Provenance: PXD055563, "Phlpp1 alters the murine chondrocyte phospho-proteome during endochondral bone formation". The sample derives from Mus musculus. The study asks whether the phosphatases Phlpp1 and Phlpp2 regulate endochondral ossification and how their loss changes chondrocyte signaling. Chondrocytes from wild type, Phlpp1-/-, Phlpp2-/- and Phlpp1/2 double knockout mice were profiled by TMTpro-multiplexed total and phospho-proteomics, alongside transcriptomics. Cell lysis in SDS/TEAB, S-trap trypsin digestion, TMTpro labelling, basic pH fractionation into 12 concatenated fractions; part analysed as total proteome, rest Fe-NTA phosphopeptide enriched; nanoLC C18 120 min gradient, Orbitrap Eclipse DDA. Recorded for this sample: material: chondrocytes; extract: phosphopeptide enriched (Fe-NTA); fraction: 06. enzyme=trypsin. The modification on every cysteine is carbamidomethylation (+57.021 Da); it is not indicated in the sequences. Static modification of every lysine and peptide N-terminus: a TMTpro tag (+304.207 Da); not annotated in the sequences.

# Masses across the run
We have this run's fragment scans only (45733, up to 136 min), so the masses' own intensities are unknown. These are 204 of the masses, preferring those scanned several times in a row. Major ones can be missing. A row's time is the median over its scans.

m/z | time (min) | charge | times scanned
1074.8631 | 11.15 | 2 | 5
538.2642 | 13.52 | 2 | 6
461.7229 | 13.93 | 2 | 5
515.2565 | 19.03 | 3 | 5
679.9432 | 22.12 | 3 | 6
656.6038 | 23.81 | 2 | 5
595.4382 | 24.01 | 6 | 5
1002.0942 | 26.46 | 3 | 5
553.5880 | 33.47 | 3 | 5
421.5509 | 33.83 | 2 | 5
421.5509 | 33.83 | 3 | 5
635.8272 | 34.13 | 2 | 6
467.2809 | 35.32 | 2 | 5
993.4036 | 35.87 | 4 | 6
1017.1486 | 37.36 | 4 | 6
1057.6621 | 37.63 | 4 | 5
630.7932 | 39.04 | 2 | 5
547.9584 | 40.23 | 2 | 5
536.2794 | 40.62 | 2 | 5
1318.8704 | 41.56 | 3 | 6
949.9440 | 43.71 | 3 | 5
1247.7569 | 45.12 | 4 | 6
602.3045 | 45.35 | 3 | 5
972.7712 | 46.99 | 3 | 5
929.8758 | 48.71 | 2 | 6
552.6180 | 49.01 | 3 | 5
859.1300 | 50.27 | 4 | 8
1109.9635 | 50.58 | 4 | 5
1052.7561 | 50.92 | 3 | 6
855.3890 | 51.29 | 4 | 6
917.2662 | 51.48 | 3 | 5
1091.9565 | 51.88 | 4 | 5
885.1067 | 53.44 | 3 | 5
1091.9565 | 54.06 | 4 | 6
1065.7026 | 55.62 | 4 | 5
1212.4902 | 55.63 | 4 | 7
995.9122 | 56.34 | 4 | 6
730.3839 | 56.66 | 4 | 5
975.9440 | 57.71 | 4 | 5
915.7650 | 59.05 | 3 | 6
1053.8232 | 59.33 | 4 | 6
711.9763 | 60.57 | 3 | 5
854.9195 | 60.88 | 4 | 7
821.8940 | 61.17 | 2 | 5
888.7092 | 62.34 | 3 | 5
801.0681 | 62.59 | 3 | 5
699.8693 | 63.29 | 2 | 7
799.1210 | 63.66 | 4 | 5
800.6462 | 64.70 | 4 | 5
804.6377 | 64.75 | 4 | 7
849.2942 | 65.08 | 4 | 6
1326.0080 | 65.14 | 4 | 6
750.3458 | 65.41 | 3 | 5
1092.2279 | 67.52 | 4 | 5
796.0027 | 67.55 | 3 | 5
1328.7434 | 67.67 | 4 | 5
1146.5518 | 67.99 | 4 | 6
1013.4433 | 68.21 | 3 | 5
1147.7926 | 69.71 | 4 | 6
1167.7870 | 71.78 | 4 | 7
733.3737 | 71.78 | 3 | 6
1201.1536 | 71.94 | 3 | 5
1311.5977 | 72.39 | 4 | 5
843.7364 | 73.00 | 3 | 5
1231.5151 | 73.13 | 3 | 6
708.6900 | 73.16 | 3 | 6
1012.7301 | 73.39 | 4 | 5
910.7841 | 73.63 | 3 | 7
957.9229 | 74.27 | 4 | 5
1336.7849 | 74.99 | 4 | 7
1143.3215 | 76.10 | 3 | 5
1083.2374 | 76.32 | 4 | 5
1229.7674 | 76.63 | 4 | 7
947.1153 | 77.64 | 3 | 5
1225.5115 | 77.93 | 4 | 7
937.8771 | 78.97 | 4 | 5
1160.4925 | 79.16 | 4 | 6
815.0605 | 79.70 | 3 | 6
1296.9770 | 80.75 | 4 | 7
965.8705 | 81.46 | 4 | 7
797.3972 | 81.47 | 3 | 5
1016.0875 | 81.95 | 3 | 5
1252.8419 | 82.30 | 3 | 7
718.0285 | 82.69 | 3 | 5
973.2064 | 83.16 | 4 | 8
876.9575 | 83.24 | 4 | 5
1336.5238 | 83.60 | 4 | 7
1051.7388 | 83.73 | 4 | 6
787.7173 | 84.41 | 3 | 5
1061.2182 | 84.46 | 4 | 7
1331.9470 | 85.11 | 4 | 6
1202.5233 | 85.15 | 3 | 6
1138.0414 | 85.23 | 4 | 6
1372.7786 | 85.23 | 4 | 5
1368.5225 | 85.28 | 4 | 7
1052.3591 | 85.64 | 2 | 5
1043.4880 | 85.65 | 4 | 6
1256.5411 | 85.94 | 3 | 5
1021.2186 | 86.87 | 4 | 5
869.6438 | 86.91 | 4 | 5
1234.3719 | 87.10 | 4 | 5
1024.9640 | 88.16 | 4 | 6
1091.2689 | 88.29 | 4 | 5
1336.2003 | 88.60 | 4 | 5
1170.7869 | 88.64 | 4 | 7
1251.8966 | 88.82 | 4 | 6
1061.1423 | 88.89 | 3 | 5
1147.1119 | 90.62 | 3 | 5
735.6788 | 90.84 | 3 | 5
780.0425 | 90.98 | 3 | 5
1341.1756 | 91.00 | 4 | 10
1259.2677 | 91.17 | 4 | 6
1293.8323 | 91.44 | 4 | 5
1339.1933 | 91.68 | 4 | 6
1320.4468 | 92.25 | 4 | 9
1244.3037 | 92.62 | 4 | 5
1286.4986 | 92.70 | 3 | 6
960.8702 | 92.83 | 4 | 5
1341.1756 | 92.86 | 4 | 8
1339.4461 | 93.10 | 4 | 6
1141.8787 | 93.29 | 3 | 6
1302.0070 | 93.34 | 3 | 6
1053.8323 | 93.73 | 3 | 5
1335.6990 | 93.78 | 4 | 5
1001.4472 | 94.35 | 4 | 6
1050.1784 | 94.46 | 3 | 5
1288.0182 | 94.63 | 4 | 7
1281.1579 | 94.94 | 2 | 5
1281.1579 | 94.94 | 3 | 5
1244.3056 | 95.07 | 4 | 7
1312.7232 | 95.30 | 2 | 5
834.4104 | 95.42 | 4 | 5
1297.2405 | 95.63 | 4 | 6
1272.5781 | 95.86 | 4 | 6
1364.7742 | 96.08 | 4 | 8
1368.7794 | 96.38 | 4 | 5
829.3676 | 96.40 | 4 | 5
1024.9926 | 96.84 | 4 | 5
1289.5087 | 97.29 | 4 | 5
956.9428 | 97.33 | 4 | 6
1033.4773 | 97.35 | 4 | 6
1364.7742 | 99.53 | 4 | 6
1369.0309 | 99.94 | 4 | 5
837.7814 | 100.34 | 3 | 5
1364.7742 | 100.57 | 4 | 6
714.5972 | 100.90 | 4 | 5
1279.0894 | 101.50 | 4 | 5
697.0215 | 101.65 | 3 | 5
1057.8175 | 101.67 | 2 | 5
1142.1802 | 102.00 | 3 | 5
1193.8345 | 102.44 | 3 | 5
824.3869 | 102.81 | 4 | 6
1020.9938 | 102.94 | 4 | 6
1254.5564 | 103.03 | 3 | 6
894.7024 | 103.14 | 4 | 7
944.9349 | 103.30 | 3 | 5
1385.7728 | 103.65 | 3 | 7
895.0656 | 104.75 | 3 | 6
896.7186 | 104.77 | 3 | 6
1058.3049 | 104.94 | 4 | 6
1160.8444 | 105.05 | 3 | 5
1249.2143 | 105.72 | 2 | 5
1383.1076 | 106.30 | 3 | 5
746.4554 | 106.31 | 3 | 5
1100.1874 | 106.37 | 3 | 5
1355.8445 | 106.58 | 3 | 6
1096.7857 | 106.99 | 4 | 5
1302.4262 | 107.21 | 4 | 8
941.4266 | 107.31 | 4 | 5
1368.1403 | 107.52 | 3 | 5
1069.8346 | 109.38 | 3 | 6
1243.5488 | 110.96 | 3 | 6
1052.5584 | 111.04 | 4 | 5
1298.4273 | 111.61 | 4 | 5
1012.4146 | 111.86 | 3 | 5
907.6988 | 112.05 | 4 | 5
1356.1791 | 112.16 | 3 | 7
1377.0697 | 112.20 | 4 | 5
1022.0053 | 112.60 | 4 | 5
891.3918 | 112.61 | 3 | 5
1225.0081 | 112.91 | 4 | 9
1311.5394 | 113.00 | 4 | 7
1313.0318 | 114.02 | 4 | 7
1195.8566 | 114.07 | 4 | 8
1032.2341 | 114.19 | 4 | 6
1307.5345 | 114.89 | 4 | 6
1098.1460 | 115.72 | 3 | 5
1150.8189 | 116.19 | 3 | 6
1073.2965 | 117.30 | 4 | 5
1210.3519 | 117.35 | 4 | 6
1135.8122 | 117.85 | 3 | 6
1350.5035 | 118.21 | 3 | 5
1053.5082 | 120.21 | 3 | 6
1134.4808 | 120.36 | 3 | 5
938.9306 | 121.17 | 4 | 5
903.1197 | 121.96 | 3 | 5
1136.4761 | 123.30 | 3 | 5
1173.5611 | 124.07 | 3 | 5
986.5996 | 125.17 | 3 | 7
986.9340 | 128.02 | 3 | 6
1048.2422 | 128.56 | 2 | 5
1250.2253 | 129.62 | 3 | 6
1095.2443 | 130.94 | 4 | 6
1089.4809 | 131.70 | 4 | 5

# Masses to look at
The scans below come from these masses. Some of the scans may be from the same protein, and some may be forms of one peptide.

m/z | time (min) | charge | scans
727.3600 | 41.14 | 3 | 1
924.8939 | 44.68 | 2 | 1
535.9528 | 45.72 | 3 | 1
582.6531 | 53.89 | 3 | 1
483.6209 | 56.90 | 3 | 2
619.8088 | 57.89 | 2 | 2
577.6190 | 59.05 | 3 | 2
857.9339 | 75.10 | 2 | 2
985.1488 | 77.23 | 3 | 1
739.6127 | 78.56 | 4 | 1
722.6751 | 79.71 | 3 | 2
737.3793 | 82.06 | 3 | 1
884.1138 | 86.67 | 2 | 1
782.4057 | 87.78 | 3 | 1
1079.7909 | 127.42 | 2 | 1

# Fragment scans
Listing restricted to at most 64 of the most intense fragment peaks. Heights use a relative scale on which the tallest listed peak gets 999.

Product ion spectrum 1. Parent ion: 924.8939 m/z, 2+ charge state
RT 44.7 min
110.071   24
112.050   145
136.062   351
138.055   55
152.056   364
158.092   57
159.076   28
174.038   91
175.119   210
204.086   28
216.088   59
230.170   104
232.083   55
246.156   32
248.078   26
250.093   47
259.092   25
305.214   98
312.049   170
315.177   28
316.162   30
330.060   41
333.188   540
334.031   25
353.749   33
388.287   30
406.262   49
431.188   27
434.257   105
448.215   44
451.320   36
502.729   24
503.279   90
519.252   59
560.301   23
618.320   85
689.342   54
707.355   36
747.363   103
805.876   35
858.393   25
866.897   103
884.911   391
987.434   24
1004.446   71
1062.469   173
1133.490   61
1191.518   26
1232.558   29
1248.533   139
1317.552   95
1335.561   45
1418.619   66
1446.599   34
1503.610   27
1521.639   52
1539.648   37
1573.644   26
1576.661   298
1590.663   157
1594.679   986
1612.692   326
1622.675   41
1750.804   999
Match: ES[Phospho]GEGEEEVADSAR (almost certain, 99%)
From: Leucine-rich repeat-containing protein 47 (Lrrc47, Q505F5)
Assigned peaks:
110.071   24 = ?
112.050   145 = ?
136.062   351 = ?
138.055   55 = ?
152.056   364 = ?
158.092   57 = y1-NH3
159.076   28 = ?
174.038   91 = ?
175.119   210 = y1
204.086   28 = ?
216.088   59 = ?
230.170   104 = ?
232.083   55 = ?
246.156   32 = y2
248.078   26 = ?
250.093   47 = ?
259.092   25 = ?
305.214   98 = whole tag
312.049   170 = ?
315.177   28 = y3-H2O
316.162   30 = y3-NH3
330.060   41 = ?
333.188   540 = y3
334.031   25 = ?
353.749   33 = ?
388.287   30 = ?
406.262   49 = a1
431.188   27 = y4-NH3
434.257   105 = b1
448.215   44 = y4
451.320   36 = ?
502.729   24 = ?
503.279   90 = b2-H3PO4
519.252   59 = y5
560.301   23 = b3-H3PO4
618.320   85 = y6
689.342   54 = b4-H3PO4
707.355   36 = ?
747.363   103 = y7
805.876   35 = ?
858.393   25 = y8-H2O
866.897   103 = ?
884.911   391 = ?
987.434   24 = y9-H2O
1004.446   71 = b7-H3PO4
1062.469   173 = y10
1133.490   61 = b8-H3PO4
1191.518   26 = y11
1232.558   29 = b9-H3PO4
1248.533   139 = y12
1317.552   95 = y13-H3PO4
1335.561   45 = ?
1418.619   66 = b11-H3PO4
1446.599   34 = ?
1503.610   27 = ?
1521.639   52 = ?
1539.648   37 = ?
1573.644   26 = ?
1576.661   298 = ?
1590.663   157 = ?
1594.679   986 = ?
1612.692   326 = ?
1622.675   41 = ?
1750.804   999 = ?

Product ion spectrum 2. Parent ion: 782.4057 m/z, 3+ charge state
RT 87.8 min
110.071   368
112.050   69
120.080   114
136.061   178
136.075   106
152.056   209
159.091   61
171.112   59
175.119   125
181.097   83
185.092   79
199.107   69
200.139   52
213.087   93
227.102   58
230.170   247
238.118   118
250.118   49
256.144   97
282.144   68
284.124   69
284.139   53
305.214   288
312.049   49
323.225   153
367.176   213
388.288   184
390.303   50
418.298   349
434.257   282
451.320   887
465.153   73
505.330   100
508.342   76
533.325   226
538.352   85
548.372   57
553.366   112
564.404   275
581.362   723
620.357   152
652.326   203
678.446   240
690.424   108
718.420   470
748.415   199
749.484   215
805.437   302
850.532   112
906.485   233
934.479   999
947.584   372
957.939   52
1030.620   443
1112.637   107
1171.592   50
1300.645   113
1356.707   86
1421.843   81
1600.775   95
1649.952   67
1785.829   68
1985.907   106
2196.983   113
Match: EVSQGEPWT[Phospho]PTANLK (almost certain, 99%)
From: Transcription factor E2F8 (E2f8, Q58FA4)
Assigned peaks:
110.071   368 = ?
112.050   69 = ?
120.080   114 = ?
136.061   178 = ?
136.075   106 = ?
152.056   209 = ?
159.091   61 = immonium W
171.112   59 = internal-PT-CO
175.119   125 = ?
181.097   83 = internal-PT-H2O
185.092   79 = ?
199.107   69 = internal-PT
200.139   52 = ?
213.087   93 = ?
227.102   58 = internal-EP
230.170   247 = ?
238.118   118 = ?
250.118   49 = ?
256.144   97 = internal-PW-CO
282.144   68 = ?
284.124   69 = internal-GEP
284.139   53 = internal-PW
305.214   288 = whole tag
312.049   49 = ?
323.225   153 = ?
367.176   213 = ?
388.288   184 = ?
390.303   50 = ?
418.298   349 = ?
434.257   282 = b1
451.320   887 = y1
465.153   73 = internal-PWT[Phospho]
505.330   100 = a2
508.342   76 = ?
533.325   226 = b2
538.352   85 = ?
548.372   57 = ?
553.366   112 = ?
564.404   275 = y2
581.362   723 = ?
620.357   152 = b3
652.326   203 = ?
678.446   240 = y3
690.424   108 = ?
718.420   470 = ?
748.415   199 = b4
749.484   215 = y4
805.437   302 = b5
850.532   112 = y5
906.485   233 = a6
934.479   999 = b6
947.584   372 = y6
957.939   52 = ?
1030.620   443 = y7-H3PO4
1112.637   107 = ?
1171.592   50 = ?
1300.645   113 = b9-H3PO4
1356.707   86 = ?
1421.843   81 = ?
1600.775   95 = ?
1649.952   67 = ?
1785.829   68 = ?
1985.907   106 = ?
2196.983   113 = ?

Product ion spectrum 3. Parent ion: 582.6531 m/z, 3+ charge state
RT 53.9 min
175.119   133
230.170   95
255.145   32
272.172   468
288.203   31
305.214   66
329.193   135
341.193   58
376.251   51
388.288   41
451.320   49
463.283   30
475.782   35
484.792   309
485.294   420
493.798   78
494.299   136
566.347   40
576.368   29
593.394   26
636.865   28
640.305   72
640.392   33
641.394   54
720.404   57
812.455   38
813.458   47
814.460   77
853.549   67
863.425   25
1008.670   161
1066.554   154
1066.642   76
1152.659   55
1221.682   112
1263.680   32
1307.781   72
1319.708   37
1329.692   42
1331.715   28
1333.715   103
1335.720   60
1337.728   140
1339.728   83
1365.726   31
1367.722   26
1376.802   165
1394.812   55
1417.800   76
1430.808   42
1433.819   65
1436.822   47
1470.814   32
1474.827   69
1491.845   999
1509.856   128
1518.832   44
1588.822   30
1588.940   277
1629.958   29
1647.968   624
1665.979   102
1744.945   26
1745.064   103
Match: ASLKPSDS[Phospho]PR (almost certain, 99%)
From: Zinc finger protein 532 (Znf532, Q6NXK2)
Assigned peaks:
175.119   133 = y1
230.170   95 = ?
255.145   32 = y2-NH3
272.172   468 = y2
288.203   31 = ?
305.214   66 = whole tag
329.193   135 = ?
341.193   58 = y3-H3PO4
376.251   51 = b1
388.288   41 = ?
451.320   49 = ?
463.283   30 = b2
475.782   35 = ?
484.792   309 = ?
485.294   420 = ?
493.798   78 = ?
494.299   136 = ?
566.347   40 = ?
576.368   29 = b3
593.394   26 = ?
636.865   28 = y9-H3PO4 2+
640.305   72 = y6-H3PO4
640.392   33 = ?
641.394   54 = ?
720.404   57 = ?
812.455   38 = ?
813.458   47 = ?
814.460   77 = ?
853.549   67 = ?
863.425   25 = ?
1008.670   161 = b4
1066.554   154 = ?
1066.642   76 = ?
1152.659   55 = ?
1221.682   112 = ?
1263.680   32 = ?
1307.781   72 = b7
1319.708   37 = ?
1329.692   42 = ?
1331.715   28 = ?
1333.715   103 = ?
1335.720   60 = ?
1337.728   140 = ?
1339.728   83 = ?
1365.726   31 = ?
1367.722   26 = ?
1376.802   165 = b8-H3PO4
1394.812   55 = ?
1417.800   76 = ?
1430.808   42 = ?
1433.819   65 = ?
1436.822   47 = ?
1470.814   32 = ?
1474.827   69 = ?
1491.845   999 = ?
1509.856   128 = ?
1518.832   44 = ?
1588.822   30 = ?
1588.940   277 = ?
1629.958   29 = ?
1647.968   624 = ?
1665.979   102 = ?
1744.945   26 = ?
1745.064   103 = ?

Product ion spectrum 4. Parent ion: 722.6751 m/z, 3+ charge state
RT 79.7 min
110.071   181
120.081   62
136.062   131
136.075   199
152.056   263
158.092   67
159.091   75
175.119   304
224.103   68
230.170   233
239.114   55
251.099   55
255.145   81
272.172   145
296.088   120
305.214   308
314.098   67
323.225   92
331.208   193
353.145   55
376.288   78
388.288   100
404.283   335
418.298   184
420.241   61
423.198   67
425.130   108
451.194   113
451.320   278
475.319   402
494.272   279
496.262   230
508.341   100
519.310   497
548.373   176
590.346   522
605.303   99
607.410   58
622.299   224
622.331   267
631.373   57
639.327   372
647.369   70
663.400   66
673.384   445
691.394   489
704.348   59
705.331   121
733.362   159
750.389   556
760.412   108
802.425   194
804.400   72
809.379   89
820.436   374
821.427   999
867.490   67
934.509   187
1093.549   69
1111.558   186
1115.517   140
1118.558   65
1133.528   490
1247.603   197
Match: VDATEES[Phospho]DLAQQYGVR at M+1 (almost certain, 99%)
From: Protein disulfide-isomerase (P4hb, P09103)
Assigned peaks:
110.071   181 = ?
120.081   62 = ?
136.062   131 = ?
136.075   199 = immonium Y
152.056   263 = ?
158.092   67 = y1-NH3
159.091   75 = ?
175.119   304 = y1
224.103   68 = ?
230.170   233 = ?
239.114   55 = ?
251.099   55 = ?
255.145   81 = ?
272.172   145 = ?
296.088   120 = ?
305.214   308 = whole tag
314.098   67 = ?
323.225   92 = ?
331.208   193 = y3
353.145   55 = ?
376.288   78 = a1
388.288   100 = ?
404.283   335 = b1
418.298   184 = ?
420.241   61 = ?
423.198   67 = ?
425.130   108 = ?
451.194   113 = ?
451.320   278 = ?
475.319   402 = ?
494.272   279 = y4
496.262   230 = ?
508.341   100 = ?
519.310   497 = b2
548.373   176 = ?
590.346   522 = b3
605.303   99 = y5-NH3
607.410   58 = ?
622.299   224 = ?
622.331   267 = y5
631.373   57 = ?
639.327   372 = ?
647.369   70 = ?
663.400   66 = a4
673.384   445 = b4-H2O
691.394   489 = b4
704.348   59 = ?
705.331   121 = ?
733.362   159 = y6-NH3
750.389   556 = y6
760.412   108 = ?
802.425   194 = b5-H2O
804.400   72 = y7-NH3
809.379   89 = ?
820.436   374 = b5
821.427   999 = y7
867.490   67 = ?
934.509   187 = y8
1093.549   69 = ?
1111.558   186 = ?
1115.517   140 = ?
1118.558   65 = y10-H3PO4
1133.528   490 = b8-H3PO4
1247.603   197 = y11-H3PO4

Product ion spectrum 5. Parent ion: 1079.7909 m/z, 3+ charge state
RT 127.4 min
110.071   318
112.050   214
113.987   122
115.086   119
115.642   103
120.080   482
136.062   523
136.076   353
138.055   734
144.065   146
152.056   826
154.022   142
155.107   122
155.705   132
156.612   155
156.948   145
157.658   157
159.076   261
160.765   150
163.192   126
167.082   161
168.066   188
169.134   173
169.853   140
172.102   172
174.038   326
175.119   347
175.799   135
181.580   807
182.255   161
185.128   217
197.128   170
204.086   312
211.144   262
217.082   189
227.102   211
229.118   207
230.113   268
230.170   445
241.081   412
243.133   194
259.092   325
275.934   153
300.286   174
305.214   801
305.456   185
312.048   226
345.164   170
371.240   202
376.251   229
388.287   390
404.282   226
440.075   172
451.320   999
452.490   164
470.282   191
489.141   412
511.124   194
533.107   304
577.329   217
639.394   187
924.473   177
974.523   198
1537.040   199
Match: no peptide assigned

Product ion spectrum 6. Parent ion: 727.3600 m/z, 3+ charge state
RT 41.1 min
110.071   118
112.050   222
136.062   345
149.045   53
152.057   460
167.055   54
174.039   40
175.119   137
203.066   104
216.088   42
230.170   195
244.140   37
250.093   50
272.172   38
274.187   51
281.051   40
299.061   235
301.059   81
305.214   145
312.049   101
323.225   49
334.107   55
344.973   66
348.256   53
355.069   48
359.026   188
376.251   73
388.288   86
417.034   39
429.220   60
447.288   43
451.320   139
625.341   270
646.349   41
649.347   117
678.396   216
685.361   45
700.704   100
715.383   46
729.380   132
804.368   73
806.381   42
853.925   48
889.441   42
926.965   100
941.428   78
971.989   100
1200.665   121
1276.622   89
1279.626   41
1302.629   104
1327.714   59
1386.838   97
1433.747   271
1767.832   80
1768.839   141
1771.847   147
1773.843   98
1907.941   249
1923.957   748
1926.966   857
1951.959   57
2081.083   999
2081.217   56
Match: AASDSCKEPVANS[Phospho]R (almost certain, 99%)
From: Zinc finger protein 532 (Znf532, Q6NXK2)
Assigned peaks:
110.071   118 = ?
112.050   222 = ?
136.062   345 = ?
149.045   53 = ?
152.057   460 = ?
167.055   54 = ?
174.039   40 = ?
175.119   137 = y1
203.066   104 = ?
216.088   42 = ?
230.170   195 = ?
244.140   37 = y2-H3PO4
250.093   50 = ?
272.172   38 = ?
274.187   51 = ?
281.051   40 = ?
299.061   235 = ?
301.059   81 = ?
305.214   145 = whole tag
312.049   101 = ?
323.225   49 = ?
334.107   55 = ?
344.973   66 = ?
348.256   53 = a1
355.069   48 = ?
359.026   188 = ?
376.251   73 = b1
388.288   86 = ?
417.034   39 = ?
429.220   60 = y4-H3PO4
447.288   43 = b2
451.320   139 = ?
625.341   270 = y6-H3PO4
646.349   41 = ?
649.347   117 = b4
678.396   216 = ?
685.361   45 = ?
700.704   100 = ?
715.383   46 = ?
729.380   132 = b8 2+
804.368   73 = ?
806.381   42 = ?
853.925   48 = y13-H3PO4 2+
889.441   42 = ?
926.965   100 = ?
941.428   78 = ?
971.989   100 = ?
1200.665   121 = ?
1276.622   89 = ?
1279.626   41 = ?
1302.629   104 = ?
1327.714   59 = ?
1386.838   97 = ?
1433.747   271 = y10-H3PO4
1767.832   80 = ?
1768.839   141 = ?
1771.847   147 = ?
1773.843   98 = ?
1907.941   249 = ?
1923.957   748 = ?
1926.966   857 = ?
1951.959   57 = ?
2081.083   999 = ?
2081.217   56 = ?

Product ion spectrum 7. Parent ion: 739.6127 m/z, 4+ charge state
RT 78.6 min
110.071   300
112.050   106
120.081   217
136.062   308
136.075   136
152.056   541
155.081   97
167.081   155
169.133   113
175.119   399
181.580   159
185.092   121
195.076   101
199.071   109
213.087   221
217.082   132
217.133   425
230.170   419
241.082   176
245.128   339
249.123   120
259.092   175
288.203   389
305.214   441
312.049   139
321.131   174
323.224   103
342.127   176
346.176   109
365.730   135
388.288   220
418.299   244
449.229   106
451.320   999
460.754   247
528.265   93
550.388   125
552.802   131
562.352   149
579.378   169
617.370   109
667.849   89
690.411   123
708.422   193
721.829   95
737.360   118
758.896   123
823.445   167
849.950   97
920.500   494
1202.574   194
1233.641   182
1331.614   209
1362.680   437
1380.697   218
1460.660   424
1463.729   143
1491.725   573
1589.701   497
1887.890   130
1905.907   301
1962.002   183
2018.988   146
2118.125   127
Match: RSS[Phospho]ISGTEEEEVPFTPDEQK at M+2 (about even, 55%); RS[Phospho]SISGTEEEEVPFTPDEQK at M+2 (less likely, 25%); RSSIS[Phospho]GTEEEEVPFTPDEQK at M+2 (less likely, 10%)
Too few site-determining ions to place the modification firmly.
From: Zinc finger protein 185 (Zfp185, G5E8W8)
Assigned peaks under the best match:
110.071   300 = ?
112.050   106 = ?
120.081   217 = immonium F
136.062   308 = ?
136.075   136 = ?
152.056   541 = ?
155.081   97 = ?
167.081   155 = ?
169.133   113 = ?
175.119   399 = ?
181.580   159 = ?
185.092   121 = internal-PD-CO
195.076   101 = ?
199.071   109 = ?
213.087   221 = internal-PD
217.082   132 = ?
217.133   425 = internal-PF-CO
230.170   419 = ?
241.082   176 = internal-EE-H2O
245.128   339 = internal-PF
249.123   120 = internal-FT
259.092   175 = internal-EE
288.203   389 = ?
305.214   441 = whole tag
312.049   139 = ?
321.131   174 = ?
323.224   103 = ?
342.127   176 = internal-PDE
346.176   109 = internal-PFT
365.730   135 = b4-H3PO4 2+
388.288   220 = ?
418.299   244 = ?
449.229   106 = b5-H2O 2+
451.320   999 = y1
460.754   247 = y5 2+
528.265   93 = b7-H2O 2+
550.388   125 = ?
552.802   131 = b8-H3PO4 2+
562.352   149 = y2-NH3
579.378   169 = y2
617.370   109 = b3-H3PO4
667.849   89 = ?
690.411   123 = y3-H2O
708.422   193 = y3
721.829   95 = b10-H2O 2+
737.360   118 = ?
758.896   123 = ?
823.445   167 = y4
849.950   97 = ?
920.500   494 = y5
1202.574   194 = b8
1233.641   182 = b9-H3PO4
1331.614   209 = b9
1362.680   437 = b10-H3PO4
1380.697   218 = ?
1460.660   424 = b10
1463.729   143 = ?
1491.725   573 = b11-H3PO4
1589.701   497 = b11
1887.890   130 = ?
1905.907   301 = ?
1962.002   183 = ?
2018.988   146 = ?
2118.125   127 = ?

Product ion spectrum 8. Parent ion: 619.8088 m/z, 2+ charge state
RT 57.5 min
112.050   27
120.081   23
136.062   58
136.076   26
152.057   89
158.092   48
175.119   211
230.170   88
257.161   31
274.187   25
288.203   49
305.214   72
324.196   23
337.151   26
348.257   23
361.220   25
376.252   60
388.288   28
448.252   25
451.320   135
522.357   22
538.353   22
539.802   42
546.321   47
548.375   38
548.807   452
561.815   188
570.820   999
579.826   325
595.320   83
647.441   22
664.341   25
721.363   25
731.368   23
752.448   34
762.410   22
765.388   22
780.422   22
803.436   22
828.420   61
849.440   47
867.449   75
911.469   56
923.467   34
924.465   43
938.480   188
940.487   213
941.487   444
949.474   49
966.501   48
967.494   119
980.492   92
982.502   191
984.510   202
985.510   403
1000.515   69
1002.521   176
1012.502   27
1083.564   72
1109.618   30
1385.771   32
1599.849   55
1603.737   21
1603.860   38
Match: ATS[Phospho]FSSVR (highly likely, 85%); AT[Phospho]SFSSVR (less likely, 15%)
Too few site-determining ions to place the modification firmly.
From: Zinc finger protein 185 (Zfp185, G5E8W8)
Assigned peaks under the best match:
112.050   27 = ?
120.081   23 = immonium F
136.062   58 = ?
136.076   26 = ?
152.057   89 = ?
158.092   48 = y1-NH3
175.119   211 = y1
230.170   88 = ?
257.161   31 = y2-NH3
274.187   25 = y2
288.203   49 = ?
305.214   72 = whole tag
324.196   23 = ?
337.151   26 = ?
348.257   23 = a1
361.220   25 = y3
376.252   60 = b1
388.288   28 = ?
448.252   25 = y4
451.320   135 = ?
522.357   22 = ?
538.353   22 = ?
539.802   42 = ?
546.321   47 = b3-H3PO4
548.375   38 = ?
548.807   452 = ?
561.815   188 = ?
570.820   999 = precursor-H3PO4 2+
579.826   325 = ?
595.320   83 = y5
647.441   22 = ?
664.341   25 = y6-H3PO4
721.363   25 = ?
731.368   23 = ?
752.448   34 = ?
762.410   22 = ?
765.388   22 = y7-H3PO4
780.422   22 = b5-H3PO4
803.436   22 = ?
828.420   61 = ?
849.440   47 = ?
867.449   75 = b6-H3PO4
911.469   56 = ?
923.467   34 = ?
924.465   43 = ?
938.480   188 = ?
940.487   213 = ?
941.487   444 = ?
949.474   49 = ?
966.501   48 = ?
967.494   119 = ?
980.492   92 = ?
982.502   191 = ?
984.510   202 = ?
985.510   403 = ?
1000.515   69 = ?
1002.521   176 = ?
1012.502   27 = ?
1083.564   72 = ?
1109.618   30 = ?
1385.771   32 = ?
1599.849   55 = ?
1603.737   21 = ?
1603.860   38 = ?

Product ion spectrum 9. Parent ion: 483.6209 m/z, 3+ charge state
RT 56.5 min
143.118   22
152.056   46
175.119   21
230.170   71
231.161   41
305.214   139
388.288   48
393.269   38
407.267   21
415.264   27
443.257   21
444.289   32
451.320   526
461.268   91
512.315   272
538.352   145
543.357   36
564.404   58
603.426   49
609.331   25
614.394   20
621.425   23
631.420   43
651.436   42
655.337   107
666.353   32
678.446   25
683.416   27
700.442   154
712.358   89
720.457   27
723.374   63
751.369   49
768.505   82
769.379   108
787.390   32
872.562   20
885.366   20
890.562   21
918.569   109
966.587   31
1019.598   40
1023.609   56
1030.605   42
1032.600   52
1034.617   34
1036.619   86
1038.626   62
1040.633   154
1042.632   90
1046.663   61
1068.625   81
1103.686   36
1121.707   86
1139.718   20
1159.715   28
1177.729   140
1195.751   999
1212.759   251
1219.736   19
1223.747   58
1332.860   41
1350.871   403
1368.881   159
Match: RVAS[Phospho]LSK (highly likely, 85%)
From: Centrosomal protein of 131 kDa (Cep131, Q62036)
Assigned peaks:
143.118   22 = ?
152.056   46 = ?
175.119   21 = ?
230.170   71 = ?
231.161   41 = b1 2+
305.214   139 = whole tag
388.288   48 = ?
393.269   38 = ?
407.267   21 = b5-H3PO4 2+
415.264   27 = ?
443.257   21 = ?
444.289   32 = ?
451.320   526 = y1
461.268   91 = ?
512.315   272 = ?
538.352   145 = y2
543.357   36 = b2-NH3
564.404   58 = ?
603.426   49 = a3
609.331   25 = ?
614.394   20 = b3-NH3
621.425   23 = ?
631.420   43 = b3
651.436   42 = y3
655.337   107 = ?
666.353   32 = ?
678.446   25 = ?
683.416   27 = ?
700.442   154 = b4-H3PO4
712.358   89 = ?
720.457   27 = y4-H3PO4
723.374   63 = ?
751.369   49 = ?
768.505   82 = ?
769.379   108 = ?
787.390   32 = ?
872.562   20 = ?
885.366   20 = ?
890.562   21 = y6-H3PO4
918.569   109 = ?
966.587   31 = ?
1019.598   40 = ?
1023.609   56 = ?
1030.605   42 = ?
1032.600   52 = ?
1034.617   34 = ?
1036.619   86 = ?
1038.626   62 = ?
1040.633   154 = ?
1042.632   90 = ?
1046.663   61 = ?
1068.625   81 = ?
1103.686   36 = ?
1121.707   86 = ?
1139.718   20 = ?
1159.715   28 = ?
1177.729   140 = ?
1195.751   999 = ?
1212.759   251 = ?
1219.736   19 = ?
1223.747   58 = ?
1332.860   41 = ?
1350.871   403 = ?
1368.881   159 = ?

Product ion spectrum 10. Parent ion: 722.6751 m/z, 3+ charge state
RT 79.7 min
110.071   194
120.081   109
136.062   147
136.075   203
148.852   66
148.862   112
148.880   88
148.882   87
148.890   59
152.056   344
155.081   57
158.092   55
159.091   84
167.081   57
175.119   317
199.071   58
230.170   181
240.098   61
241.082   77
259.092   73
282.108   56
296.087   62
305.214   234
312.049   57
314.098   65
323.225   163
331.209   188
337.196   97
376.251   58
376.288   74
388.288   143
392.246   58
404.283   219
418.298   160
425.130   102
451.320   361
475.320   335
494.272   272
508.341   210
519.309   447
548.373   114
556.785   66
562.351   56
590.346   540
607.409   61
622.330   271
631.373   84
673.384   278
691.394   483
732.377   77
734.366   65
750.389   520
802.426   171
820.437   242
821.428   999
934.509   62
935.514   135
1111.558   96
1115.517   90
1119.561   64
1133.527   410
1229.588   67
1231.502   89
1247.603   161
Match: VDATEES[Phospho]DLAQQYGVR at M+1 (almost certain, 99%)
From: Protein disulfide-isomerase (P4hb, P09103)
Assigned peaks:
110.071   194 = ?
120.081   109 = ?
136.062   147 = ?
136.075   203 = immonium Y
148.852   66 = ?
148.862   112 = ?
148.880   88 = ?
148.882   87 = ?
148.890   59 = ?
152.056   344 = ?
155.081   57 = ?
158.092   55 = y1-NH3
159.091   84 = ?
167.081   57 = ?
175.119   317 = y1
199.071   58 = ?
230.170   181 = ?
240.098   61 = ?
241.082   77 = internal-EE-H2O
259.092   73 = internal-EE
282.108   56 = ?
296.087   62 = ?
305.214   234 = whole tag
312.049   57 = ?
314.098   65 = ?
323.225   163 = ?
331.209   188 = y3
337.196   97 = ?
376.251   58 = ?
376.288   74 = a1
388.288   143 = ?
392.246   58 = ?
404.283   219 = b1
418.298   160 = ?
425.130   102 = ?
451.320   361 = ?
475.320   335 = ?
494.272   272 = y4
508.341   210 = ?
519.309   447 = b2
548.373   114 = ?
556.785   66 = ?
562.351   56 = a3
590.346   540 = b3
607.409   61 = ?
622.330   271 = y5
631.373   84 = ?
673.384   278 = b4-H2O
691.394   483 = b4
732.377   77 = ?
734.366   65 = ?
750.389   520 = y6
802.426   171 = b5-H2O
820.437   242 = b5
821.428   999 = y7
934.509   62 = y8
935.514   135 = y8 isotope
1111.558   96 = ?
1115.517   90 = ?
1119.561   64 = ?
1133.527   410 = b8-H3PO4
1229.588   67 = ?
1231.502   89 = b8
1247.603   161 = y11-H3PO4

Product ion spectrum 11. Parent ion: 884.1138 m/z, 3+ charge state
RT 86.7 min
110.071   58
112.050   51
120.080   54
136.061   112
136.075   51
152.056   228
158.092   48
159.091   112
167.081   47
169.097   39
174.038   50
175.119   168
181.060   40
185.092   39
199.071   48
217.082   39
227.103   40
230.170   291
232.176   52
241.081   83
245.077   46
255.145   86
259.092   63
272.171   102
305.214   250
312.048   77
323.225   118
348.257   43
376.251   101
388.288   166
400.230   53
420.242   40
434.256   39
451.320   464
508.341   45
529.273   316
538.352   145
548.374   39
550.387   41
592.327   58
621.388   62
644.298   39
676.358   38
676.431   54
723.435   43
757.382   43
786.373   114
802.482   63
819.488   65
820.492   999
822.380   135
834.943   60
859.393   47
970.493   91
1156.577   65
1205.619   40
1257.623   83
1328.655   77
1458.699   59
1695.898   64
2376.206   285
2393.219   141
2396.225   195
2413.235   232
Match: ASS[Phospho]EKEATWNVLDEQPR at M+2 (about even, 50%); AS[Phospho]SEKEATWNVLDEQPR at M+2 (about even, 45%)
Too few site-determining ions to place the modification firmly.
From: Centrosomal protein of 131 kDa (Cep131, Q62036)
Assigned peaks under the best match:
110.071   58 = ?
112.050   51 = ?
120.080   54 = ?
136.061   112 = ?
136.075   51 = ?
152.056   228 = ?
158.092   48 = y1-NH3
159.091   112 = immonium W
167.081   47 = ?
169.097   39 = ?
174.038   50 = ?
175.119   168 = y1
181.060   40 = ?
185.092   39 = ?
199.071   48 = ?
217.082   39 = ?
227.103   40 = ?
230.170   291 = ?
232.176   52 = ?
241.081   83 = ?
245.077   46 = ?
255.145   86 = y2-NH3
259.092   63 = ?
272.171   102 = y2
305.214   250 = whole tag
312.048   77 = ?
323.225   118 = ?
348.257   43 = a1
376.251   101 = b1
388.288   166 = ?
400.230   53 = y3
420.242   40 = ?
434.256   39 = ?
451.320   464 = ?
508.341   45 = ?
529.273   316 = y4
538.352   145 = ?
548.374   39 = ?
550.387   41 = ?
592.327   58 = ?
621.388   62 = ?
644.298   39 = y5
676.358   38 = ?
676.431   54 = ?
723.435   43 = ?
757.382   43 = y6
786.373   114 = ?
802.482   63 = ?
819.488   65 = ?
820.492   999 = ?
822.380   135 = ?
834.943   60 = ?
859.393   47 = ?
970.493   91 = y8
1156.577   65 = y9
1205.619   40 = ?
1257.623   83 = y10
1328.655   77 = y11
1458.699   59 = ?
1695.898   64 = ?
2376.206   285 = ?
2393.219   141 = ?
2396.225   195 = ?
2413.235   232 = ?

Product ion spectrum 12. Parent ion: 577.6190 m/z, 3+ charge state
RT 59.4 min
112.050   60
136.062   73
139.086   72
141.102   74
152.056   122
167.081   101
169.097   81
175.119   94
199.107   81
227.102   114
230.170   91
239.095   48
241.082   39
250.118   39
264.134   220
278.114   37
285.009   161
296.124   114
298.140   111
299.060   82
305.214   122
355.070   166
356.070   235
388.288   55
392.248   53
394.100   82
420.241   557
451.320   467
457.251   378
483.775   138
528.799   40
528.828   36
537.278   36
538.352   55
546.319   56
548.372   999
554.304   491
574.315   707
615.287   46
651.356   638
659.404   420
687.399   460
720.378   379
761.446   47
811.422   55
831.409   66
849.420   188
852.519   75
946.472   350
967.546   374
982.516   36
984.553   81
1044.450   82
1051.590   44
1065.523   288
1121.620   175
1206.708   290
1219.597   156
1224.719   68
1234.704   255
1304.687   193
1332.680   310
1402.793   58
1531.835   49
Match: DPGLPES[Phospho]PPPGQR (almost certain, 99%)
From: Pro-interleukin-16 (Il16, O54824)
Assigned peaks:
112.050   60 = ?
136.062   73 = ?
139.086   72 = ?
141.102   74 = ?
152.056   122 = ?
167.081   101 = ?
169.097   81 = ?
175.119   94 = y1
199.107   81 = ?
227.102   114 = ?
230.170   91 = ?
239.095   48 = ?
241.082   39 = ?
250.118   39 = ?
264.134   220 = ?
278.114   37 = ?
285.009   161 = ?
296.124   114 = ?
298.140   111 = ?
299.060   82 = ?
305.214   122 = whole tag
355.070   166 = ?
356.070   235 = ?
388.288   55 = ?
392.248   53 = a1
394.100   82 = internal-PES[Phospho]
420.241   557 = b1
451.320   467 = ?
457.251   378 = y4
483.775   138 = ?
528.799   40 = ?
528.828   36 = ?
537.278   36 = y5-NH3
538.352   55 = ?
546.319   56 = a3
548.372   999 = ?
554.304   491 = y5
574.315   707 = b3
615.287   46 = ?
651.356   638 = y6
659.404   420 = a4
687.399   460 = b4
720.378   379 = y7-H3PO4
761.446   47 = ?
811.422   55 = ?
831.409   66 = ?
849.420   188 = y8-H3PO4
852.519   75 = ?
946.472   350 = y9-H3PO4
967.546   374 = ?
982.516   36 = b7-H3PO4
984.553   81 = ?
1044.450   82 = y9
1051.590   44 = ?
1065.523   288 = ?
1121.620   175 = ?
1206.708   290 = ?
1219.597   156 = ?
1224.719   68 = ?
1234.704   255 = ?
1304.687   193 = ?
1332.680   310 = ?
1402.793   58 = ?
1531.835   49 = ?

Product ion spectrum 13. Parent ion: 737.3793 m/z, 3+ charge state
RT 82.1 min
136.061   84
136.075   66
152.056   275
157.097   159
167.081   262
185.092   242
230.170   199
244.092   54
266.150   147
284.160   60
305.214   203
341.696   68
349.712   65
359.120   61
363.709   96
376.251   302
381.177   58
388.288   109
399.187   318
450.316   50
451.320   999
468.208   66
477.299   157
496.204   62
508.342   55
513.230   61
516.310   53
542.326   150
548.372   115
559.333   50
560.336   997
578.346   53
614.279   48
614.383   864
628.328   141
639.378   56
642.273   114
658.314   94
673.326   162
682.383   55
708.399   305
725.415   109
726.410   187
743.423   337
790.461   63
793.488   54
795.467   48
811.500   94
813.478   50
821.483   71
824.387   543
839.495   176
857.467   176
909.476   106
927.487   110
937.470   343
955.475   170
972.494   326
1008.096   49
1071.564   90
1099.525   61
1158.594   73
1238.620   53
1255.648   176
Match: ATT[Phospho]PSLPSVDNEYK (almost certain, 98%)
From: Nhs protein (Nhs, B7ZWM3)
Assigned peaks:
136.061   84 = ?
136.075   66 = immonium Y
152.056   275 = ?
157.097   159 = internal-PS-CO
167.081   262 = internal-PS-H2O
185.092   242 = internal-PS
230.170   199 = ?
244.092   54 = internal-NE
266.150   147 = internal-PSV-H2O
284.160   60 = internal-PSV
305.214   203 = whole tag
341.696   68 = ?
349.712   65 = ?
359.120   61 = internal-DNE
363.709   96 = ?
376.251   302 = b1
381.177   58 = ?
388.288   109 = ?
399.187   318 = internal-PSVD
450.316   50 = ?
451.320   999 = y1
468.208   66 = ?
477.299   157 = b2
496.204   62 = ?
508.342   55 = ?
513.230   61 = internal-PSVDN
516.310   53 = ?
542.326   150 = ?
548.372   115 = ?
559.333   50 = ?
560.336   997 = b3-H3PO4
578.346   53 = ?
614.279   48 = ?
614.383   864 = y2
628.328   141 = y8 2+
639.378   56 = ?
642.273   114 = internal-PSVDNE
658.314   94 = b3
673.326   162 = ?
682.383   55 = ?
708.399   305 = ?
725.415   109 = y3-H2O
726.410   187 = ?
743.423   337 = y3
790.461   63 = ?
793.488   54 = ?
795.467   48 = ?
811.500   94 = ?
813.478   50 = ?
821.483   71 = ?
824.387   543 = b5-H2O
839.495   176 = ?
857.467   176 = y4
909.476   106 = ?
927.487   110 = a6
937.470   343 = b6-H2O
955.475   170 = b6
972.494   326 = y5
1008.096   49 = ?
1071.564   90 = y6
1099.525   61 = ?
1158.594   73 = y7
1238.620   53 = ?
1255.648   176 = y8

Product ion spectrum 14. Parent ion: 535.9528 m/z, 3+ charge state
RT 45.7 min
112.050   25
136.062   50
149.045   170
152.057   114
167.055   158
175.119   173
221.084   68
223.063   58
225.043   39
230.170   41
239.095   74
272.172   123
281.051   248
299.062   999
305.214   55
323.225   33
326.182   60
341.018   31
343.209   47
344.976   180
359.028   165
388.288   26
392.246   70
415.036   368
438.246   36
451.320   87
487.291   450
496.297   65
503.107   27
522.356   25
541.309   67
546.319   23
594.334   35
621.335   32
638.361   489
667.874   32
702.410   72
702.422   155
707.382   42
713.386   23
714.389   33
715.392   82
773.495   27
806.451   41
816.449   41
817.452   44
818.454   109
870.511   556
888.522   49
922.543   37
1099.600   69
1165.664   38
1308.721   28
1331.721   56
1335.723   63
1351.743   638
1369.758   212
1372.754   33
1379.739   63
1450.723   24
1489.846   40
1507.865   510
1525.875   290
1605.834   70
Match: SPGRVS[Phospho]PPTPAR (almost certain, 99%)
From: Histone acetyltransferase KAT8 (Kat8, Q9D1P2)
Assigned peaks:
112.050   25 = ?
136.062   50 = ?
149.045   170 = ?
152.057   114 = ?
167.055   158 = ?
175.119   173 = y1
221.084   68 = ?
223.063   58 = ?
225.043   39 = ?
230.170   41 = ?
239.095   74 = ?
272.172   123 = ?
281.051   248 = ?
299.062   999 = ?
305.214   55 = whole tag
323.225   33 = ?
326.182   60 = y3-NH3
341.018   31 = ?
343.209   47 = y3
344.976   180 = ?
359.028   165 = ?
388.288   26 = ?
392.246   70 = b1
415.036   368 = ?
438.246   36 = ?
451.320   87 = ?
487.291   450 = ?
496.297   65 = ?
503.107   27 = ?
522.356   25 = ?
541.309   67 = y5
546.319   23 = b3
594.334   35 = ?
621.335   32 = y6-NH3
638.361   489 = y6
667.874   32 = ?
702.410   72 = ?
702.422   155 = b4
707.382   42 = y7-H3PO4
713.386   23 = ?
714.389   33 = ?
715.392   82 = ?
773.495   27 = ?
806.451   41 = y8-H3PO4
816.449   41 = ?
817.452   44 = ?
818.454   109 = ?
870.511   556 = b6-H3PO4
888.522   49 = ?
922.543   37 = ?
1099.600   69 = ?
1165.664   38 = b9-H3PO4
1308.721   28 = ?
1331.721   56 = ?
1335.723   63 = ?
1351.743   638 = ?
1369.758   212 = ?
1372.754   33 = ?
1379.739   63 = ?
1450.723   24 = ?
1489.846   40 = ?
1507.865   510 = ?
1525.875   290 = ?
1605.834   70 = precursor

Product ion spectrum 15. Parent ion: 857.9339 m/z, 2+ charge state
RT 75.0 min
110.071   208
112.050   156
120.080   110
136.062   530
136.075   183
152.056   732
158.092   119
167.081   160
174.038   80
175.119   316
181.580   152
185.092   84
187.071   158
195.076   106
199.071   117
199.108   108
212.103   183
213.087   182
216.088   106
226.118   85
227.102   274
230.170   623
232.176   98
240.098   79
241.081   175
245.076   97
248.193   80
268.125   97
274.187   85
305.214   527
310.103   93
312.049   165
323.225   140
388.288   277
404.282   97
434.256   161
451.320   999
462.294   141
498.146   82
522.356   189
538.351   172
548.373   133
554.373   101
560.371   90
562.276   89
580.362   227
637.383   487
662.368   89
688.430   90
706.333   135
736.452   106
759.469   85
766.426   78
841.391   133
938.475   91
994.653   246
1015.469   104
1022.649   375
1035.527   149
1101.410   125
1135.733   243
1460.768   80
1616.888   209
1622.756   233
Match: no confident match

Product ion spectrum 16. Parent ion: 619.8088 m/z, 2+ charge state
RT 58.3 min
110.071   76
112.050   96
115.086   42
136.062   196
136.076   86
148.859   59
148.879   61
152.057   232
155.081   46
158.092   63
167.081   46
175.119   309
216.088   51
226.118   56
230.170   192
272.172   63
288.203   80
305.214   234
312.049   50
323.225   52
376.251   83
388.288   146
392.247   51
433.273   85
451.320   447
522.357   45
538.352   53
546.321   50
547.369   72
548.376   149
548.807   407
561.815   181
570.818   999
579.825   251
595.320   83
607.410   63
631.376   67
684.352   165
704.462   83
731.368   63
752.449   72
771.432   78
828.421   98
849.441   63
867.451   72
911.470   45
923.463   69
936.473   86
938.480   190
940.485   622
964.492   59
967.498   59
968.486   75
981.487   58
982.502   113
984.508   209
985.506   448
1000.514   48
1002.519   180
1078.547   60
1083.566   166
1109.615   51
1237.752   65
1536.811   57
The same precursor as scan 8. Recurring here: that scan's b1, y1 and y5.
Match: ATS[Phospho]FSSVR (more likely than not, 70%); AT[Phospho]SFSSVR (less likely, 25%)
Too few site-determining ions to place the modification firmly.
From: Zinc finger protein 185 (Zfp185, G5E8W8)
Assigned peaks under the best match:
110.071   76 = ?
112.050   96 = ?
115.086   42 = ?
136.062   196 = ?
136.076   86 = ?
148.859   59 = ?
148.879   61 = ?
152.057   232 = ?
155.081   46 = ?
158.092   63 = y1-NH3
167.081   46 = ?
175.119   309 = y1
216.088   51 = ?
226.118   56 = ?
230.170   192 = ?
272.172   63 = ?
288.203   80 = ?
305.214   234 = whole tag
312.049   50 = ?
323.225   52 = ?
376.251   83 = b1
388.288   146 = ?
392.247   51 = ?
433.273   85 = ?
451.320   447 = ?
522.357   45 = ?
538.352   53 = ?
546.321   50 = b3-H3PO4
547.369   72 = ?
548.376   149 = ?
548.807   407 = ?
561.815   181 = ?
570.818   999 = precursor-H3PO4 2+
579.825   251 = ?
595.320   83 = y5
607.410   63 = ?
631.376   67 = ?
684.352   165 = ?
704.462   83 = ?
731.368   63 = ?
752.449   72 = ?
771.432   78 = ?
828.421   98 = ?
849.441   63 = ?
867.451   72 = b6-H3PO4
911.470   45 = ?
923.463   69 = ?
936.473   86 = ?
938.480   190 = ?
940.485   622 = ?
964.492   59 = ?
967.498   59 = ?
968.486   75 = ?
981.487   58 = ?
982.502   113 = ?
984.508   209 = ?
985.506   448 = ?
1000.514   48 = ?
1002.519   180 = ?
1078.547   60 = ?
1083.566   166 = ?
1109.615   51 = ?
1237.752   65 = ?
1536.811   57 = ?

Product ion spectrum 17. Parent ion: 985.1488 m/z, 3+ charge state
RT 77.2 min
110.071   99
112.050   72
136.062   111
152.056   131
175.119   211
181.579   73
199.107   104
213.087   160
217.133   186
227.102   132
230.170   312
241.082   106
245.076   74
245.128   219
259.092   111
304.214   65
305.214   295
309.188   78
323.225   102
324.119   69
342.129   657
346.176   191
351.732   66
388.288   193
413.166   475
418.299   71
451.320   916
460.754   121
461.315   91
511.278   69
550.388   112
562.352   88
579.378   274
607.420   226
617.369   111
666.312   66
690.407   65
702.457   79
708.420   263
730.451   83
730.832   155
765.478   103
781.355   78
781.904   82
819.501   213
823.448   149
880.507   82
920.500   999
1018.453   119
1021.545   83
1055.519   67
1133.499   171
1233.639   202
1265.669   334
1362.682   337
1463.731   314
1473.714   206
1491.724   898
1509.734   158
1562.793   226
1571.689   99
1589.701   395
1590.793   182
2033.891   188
Match: RSS[Phospho]ISGTEEEEVPFTPDEQK (about even, 45%); RS[Phospho]SISGTEEEEVPFTPDEQK (about even, 45%)
Too few site-determining ions to place the modification firmly.
From: Zinc finger protein 185 (Zfp185, G5E8W8)
Assigned peaks under the best match:
110.071   99 = ?
112.050   72 = ?
136.062   111 = ?
152.056   131 = ?
175.119   211 = ?
181.579   73 = ?
199.107   104 = internal-TP
213.087   160 = internal-PD
217.133   186 = internal-PF-CO
227.102   132 = ?
230.170   312 = ?
241.082   106 = internal-EE-H2O
245.076   74 = internal-DE
245.128   219 = internal-PF
259.092   111 = internal-EE
304.214   65 = ?
305.214   295 = whole tag
309.188   78 = b3-H3PO4 2+
323.225   102 = ?
324.119   69 = internal-PDE-H2O
342.129   657 = internal-PDE
346.176   191 = internal-PFT
351.732   66 = ?
388.288   193 = ?
413.166   475 = ?
418.299   71 = ?
451.320   916 = y1
460.754   121 = y5 2+
461.315   91 = b1
511.278   69 = y6 2+
550.388   112 = ?
562.352   88 = y2-NH3
579.378   274 = y2
607.420   226 = ?
617.369   111 = b3-H3PO4
666.312   66 = b9 2+
690.407   65 = y3-H2O
702.457   79 = ?
708.420   263 = y3
730.451   83 = b4-H3PO4
730.832   155 = b10 2+
765.478   103 = ?
781.355   78 = ?
781.904   82 = ?
819.501   213 = ?
823.448   149 = y4
880.507   82 = ?
920.500   999 = y5
1018.453   119 = ?
1021.545   83 = y6
1055.519   67 = b7-H2O
1133.499   171 = ?
1233.639   202 = b9-H3PO4
1265.669   334 = y8
1362.682   337 = b10-H3PO4
1463.731   314 = ?
1473.714   206 = ?
1491.724   898 = b11-H3PO4
1509.734   158 = ?
1562.793   226 = ?
1571.689   99 = b11-H2O
1589.701   395 = b11
1590.793   182 = b12-H3PO4
2033.891   188 = ?

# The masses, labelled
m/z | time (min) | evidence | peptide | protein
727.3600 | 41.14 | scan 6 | AASDSCKEPVANS[Phospho]R | Znf532
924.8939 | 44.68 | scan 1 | ES[Phospho]GEGEEEVADSAR | Lrrc47
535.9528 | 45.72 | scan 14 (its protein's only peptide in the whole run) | SPGRVS[Phospho]PPTPAR | Kat8 (rests on one peptide)
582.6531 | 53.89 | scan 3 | ASLKPSDS[Phospho]PR | Znf532
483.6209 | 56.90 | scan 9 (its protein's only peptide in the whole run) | RVAS[Phospho]LSK | Cep131 (rests on one peptide)
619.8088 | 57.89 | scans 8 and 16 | ATS[Phospho]FSSVR (site uncertain) | Zfp185
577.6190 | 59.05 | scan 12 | DPGLPES[Phospho]PPPGQR | Il16
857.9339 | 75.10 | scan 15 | not assigned | -
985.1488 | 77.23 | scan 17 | RSS[Phospho]ISGTEEEEVPFTPDEQK (site uncertain) | Zfp185
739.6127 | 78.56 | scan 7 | RSS[Phospho]ISGTEEEEVPFTPDEQK at M+2 (site uncertain) | Zfp185
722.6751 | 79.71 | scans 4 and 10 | VDATEES[Phospho]DLAQQYGVR at M+1 | P4hb
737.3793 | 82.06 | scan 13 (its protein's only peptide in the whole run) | ATT[Phospho]PSLPSVDNEYK | Nhs (rests on one peptide)
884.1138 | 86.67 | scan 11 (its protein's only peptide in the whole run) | ASS[Phospho]EKEATWNVLDEQPR at M+2 (site uncertain) | Cep131 (rests on one peptide)
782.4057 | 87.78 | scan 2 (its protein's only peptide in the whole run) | EVSQGEPWT[Phospho]PTANLK | E2f8 (rests on one peptide)
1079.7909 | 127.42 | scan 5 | not assigned | -

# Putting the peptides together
- Scans 3 and 6: 2 peptides of Zinc finger protein 532 (Znf532, Q6NXK2). These scans cover residues 281-294 and 326-335 of its 1036 residues.
- Scans 7, 8, 16 and 17: 2 peptides of Zinc finger protein 185 (Zfp185, G5E8W8). These scans cover residues 62-69 and 150-169 of its 486 residues.
- Scans 9 and 11: 2 peptides of Centrosomal protein of 131 kDa (Cep131, Q62036). These scans cover residues 111-134 of its 1060 residues.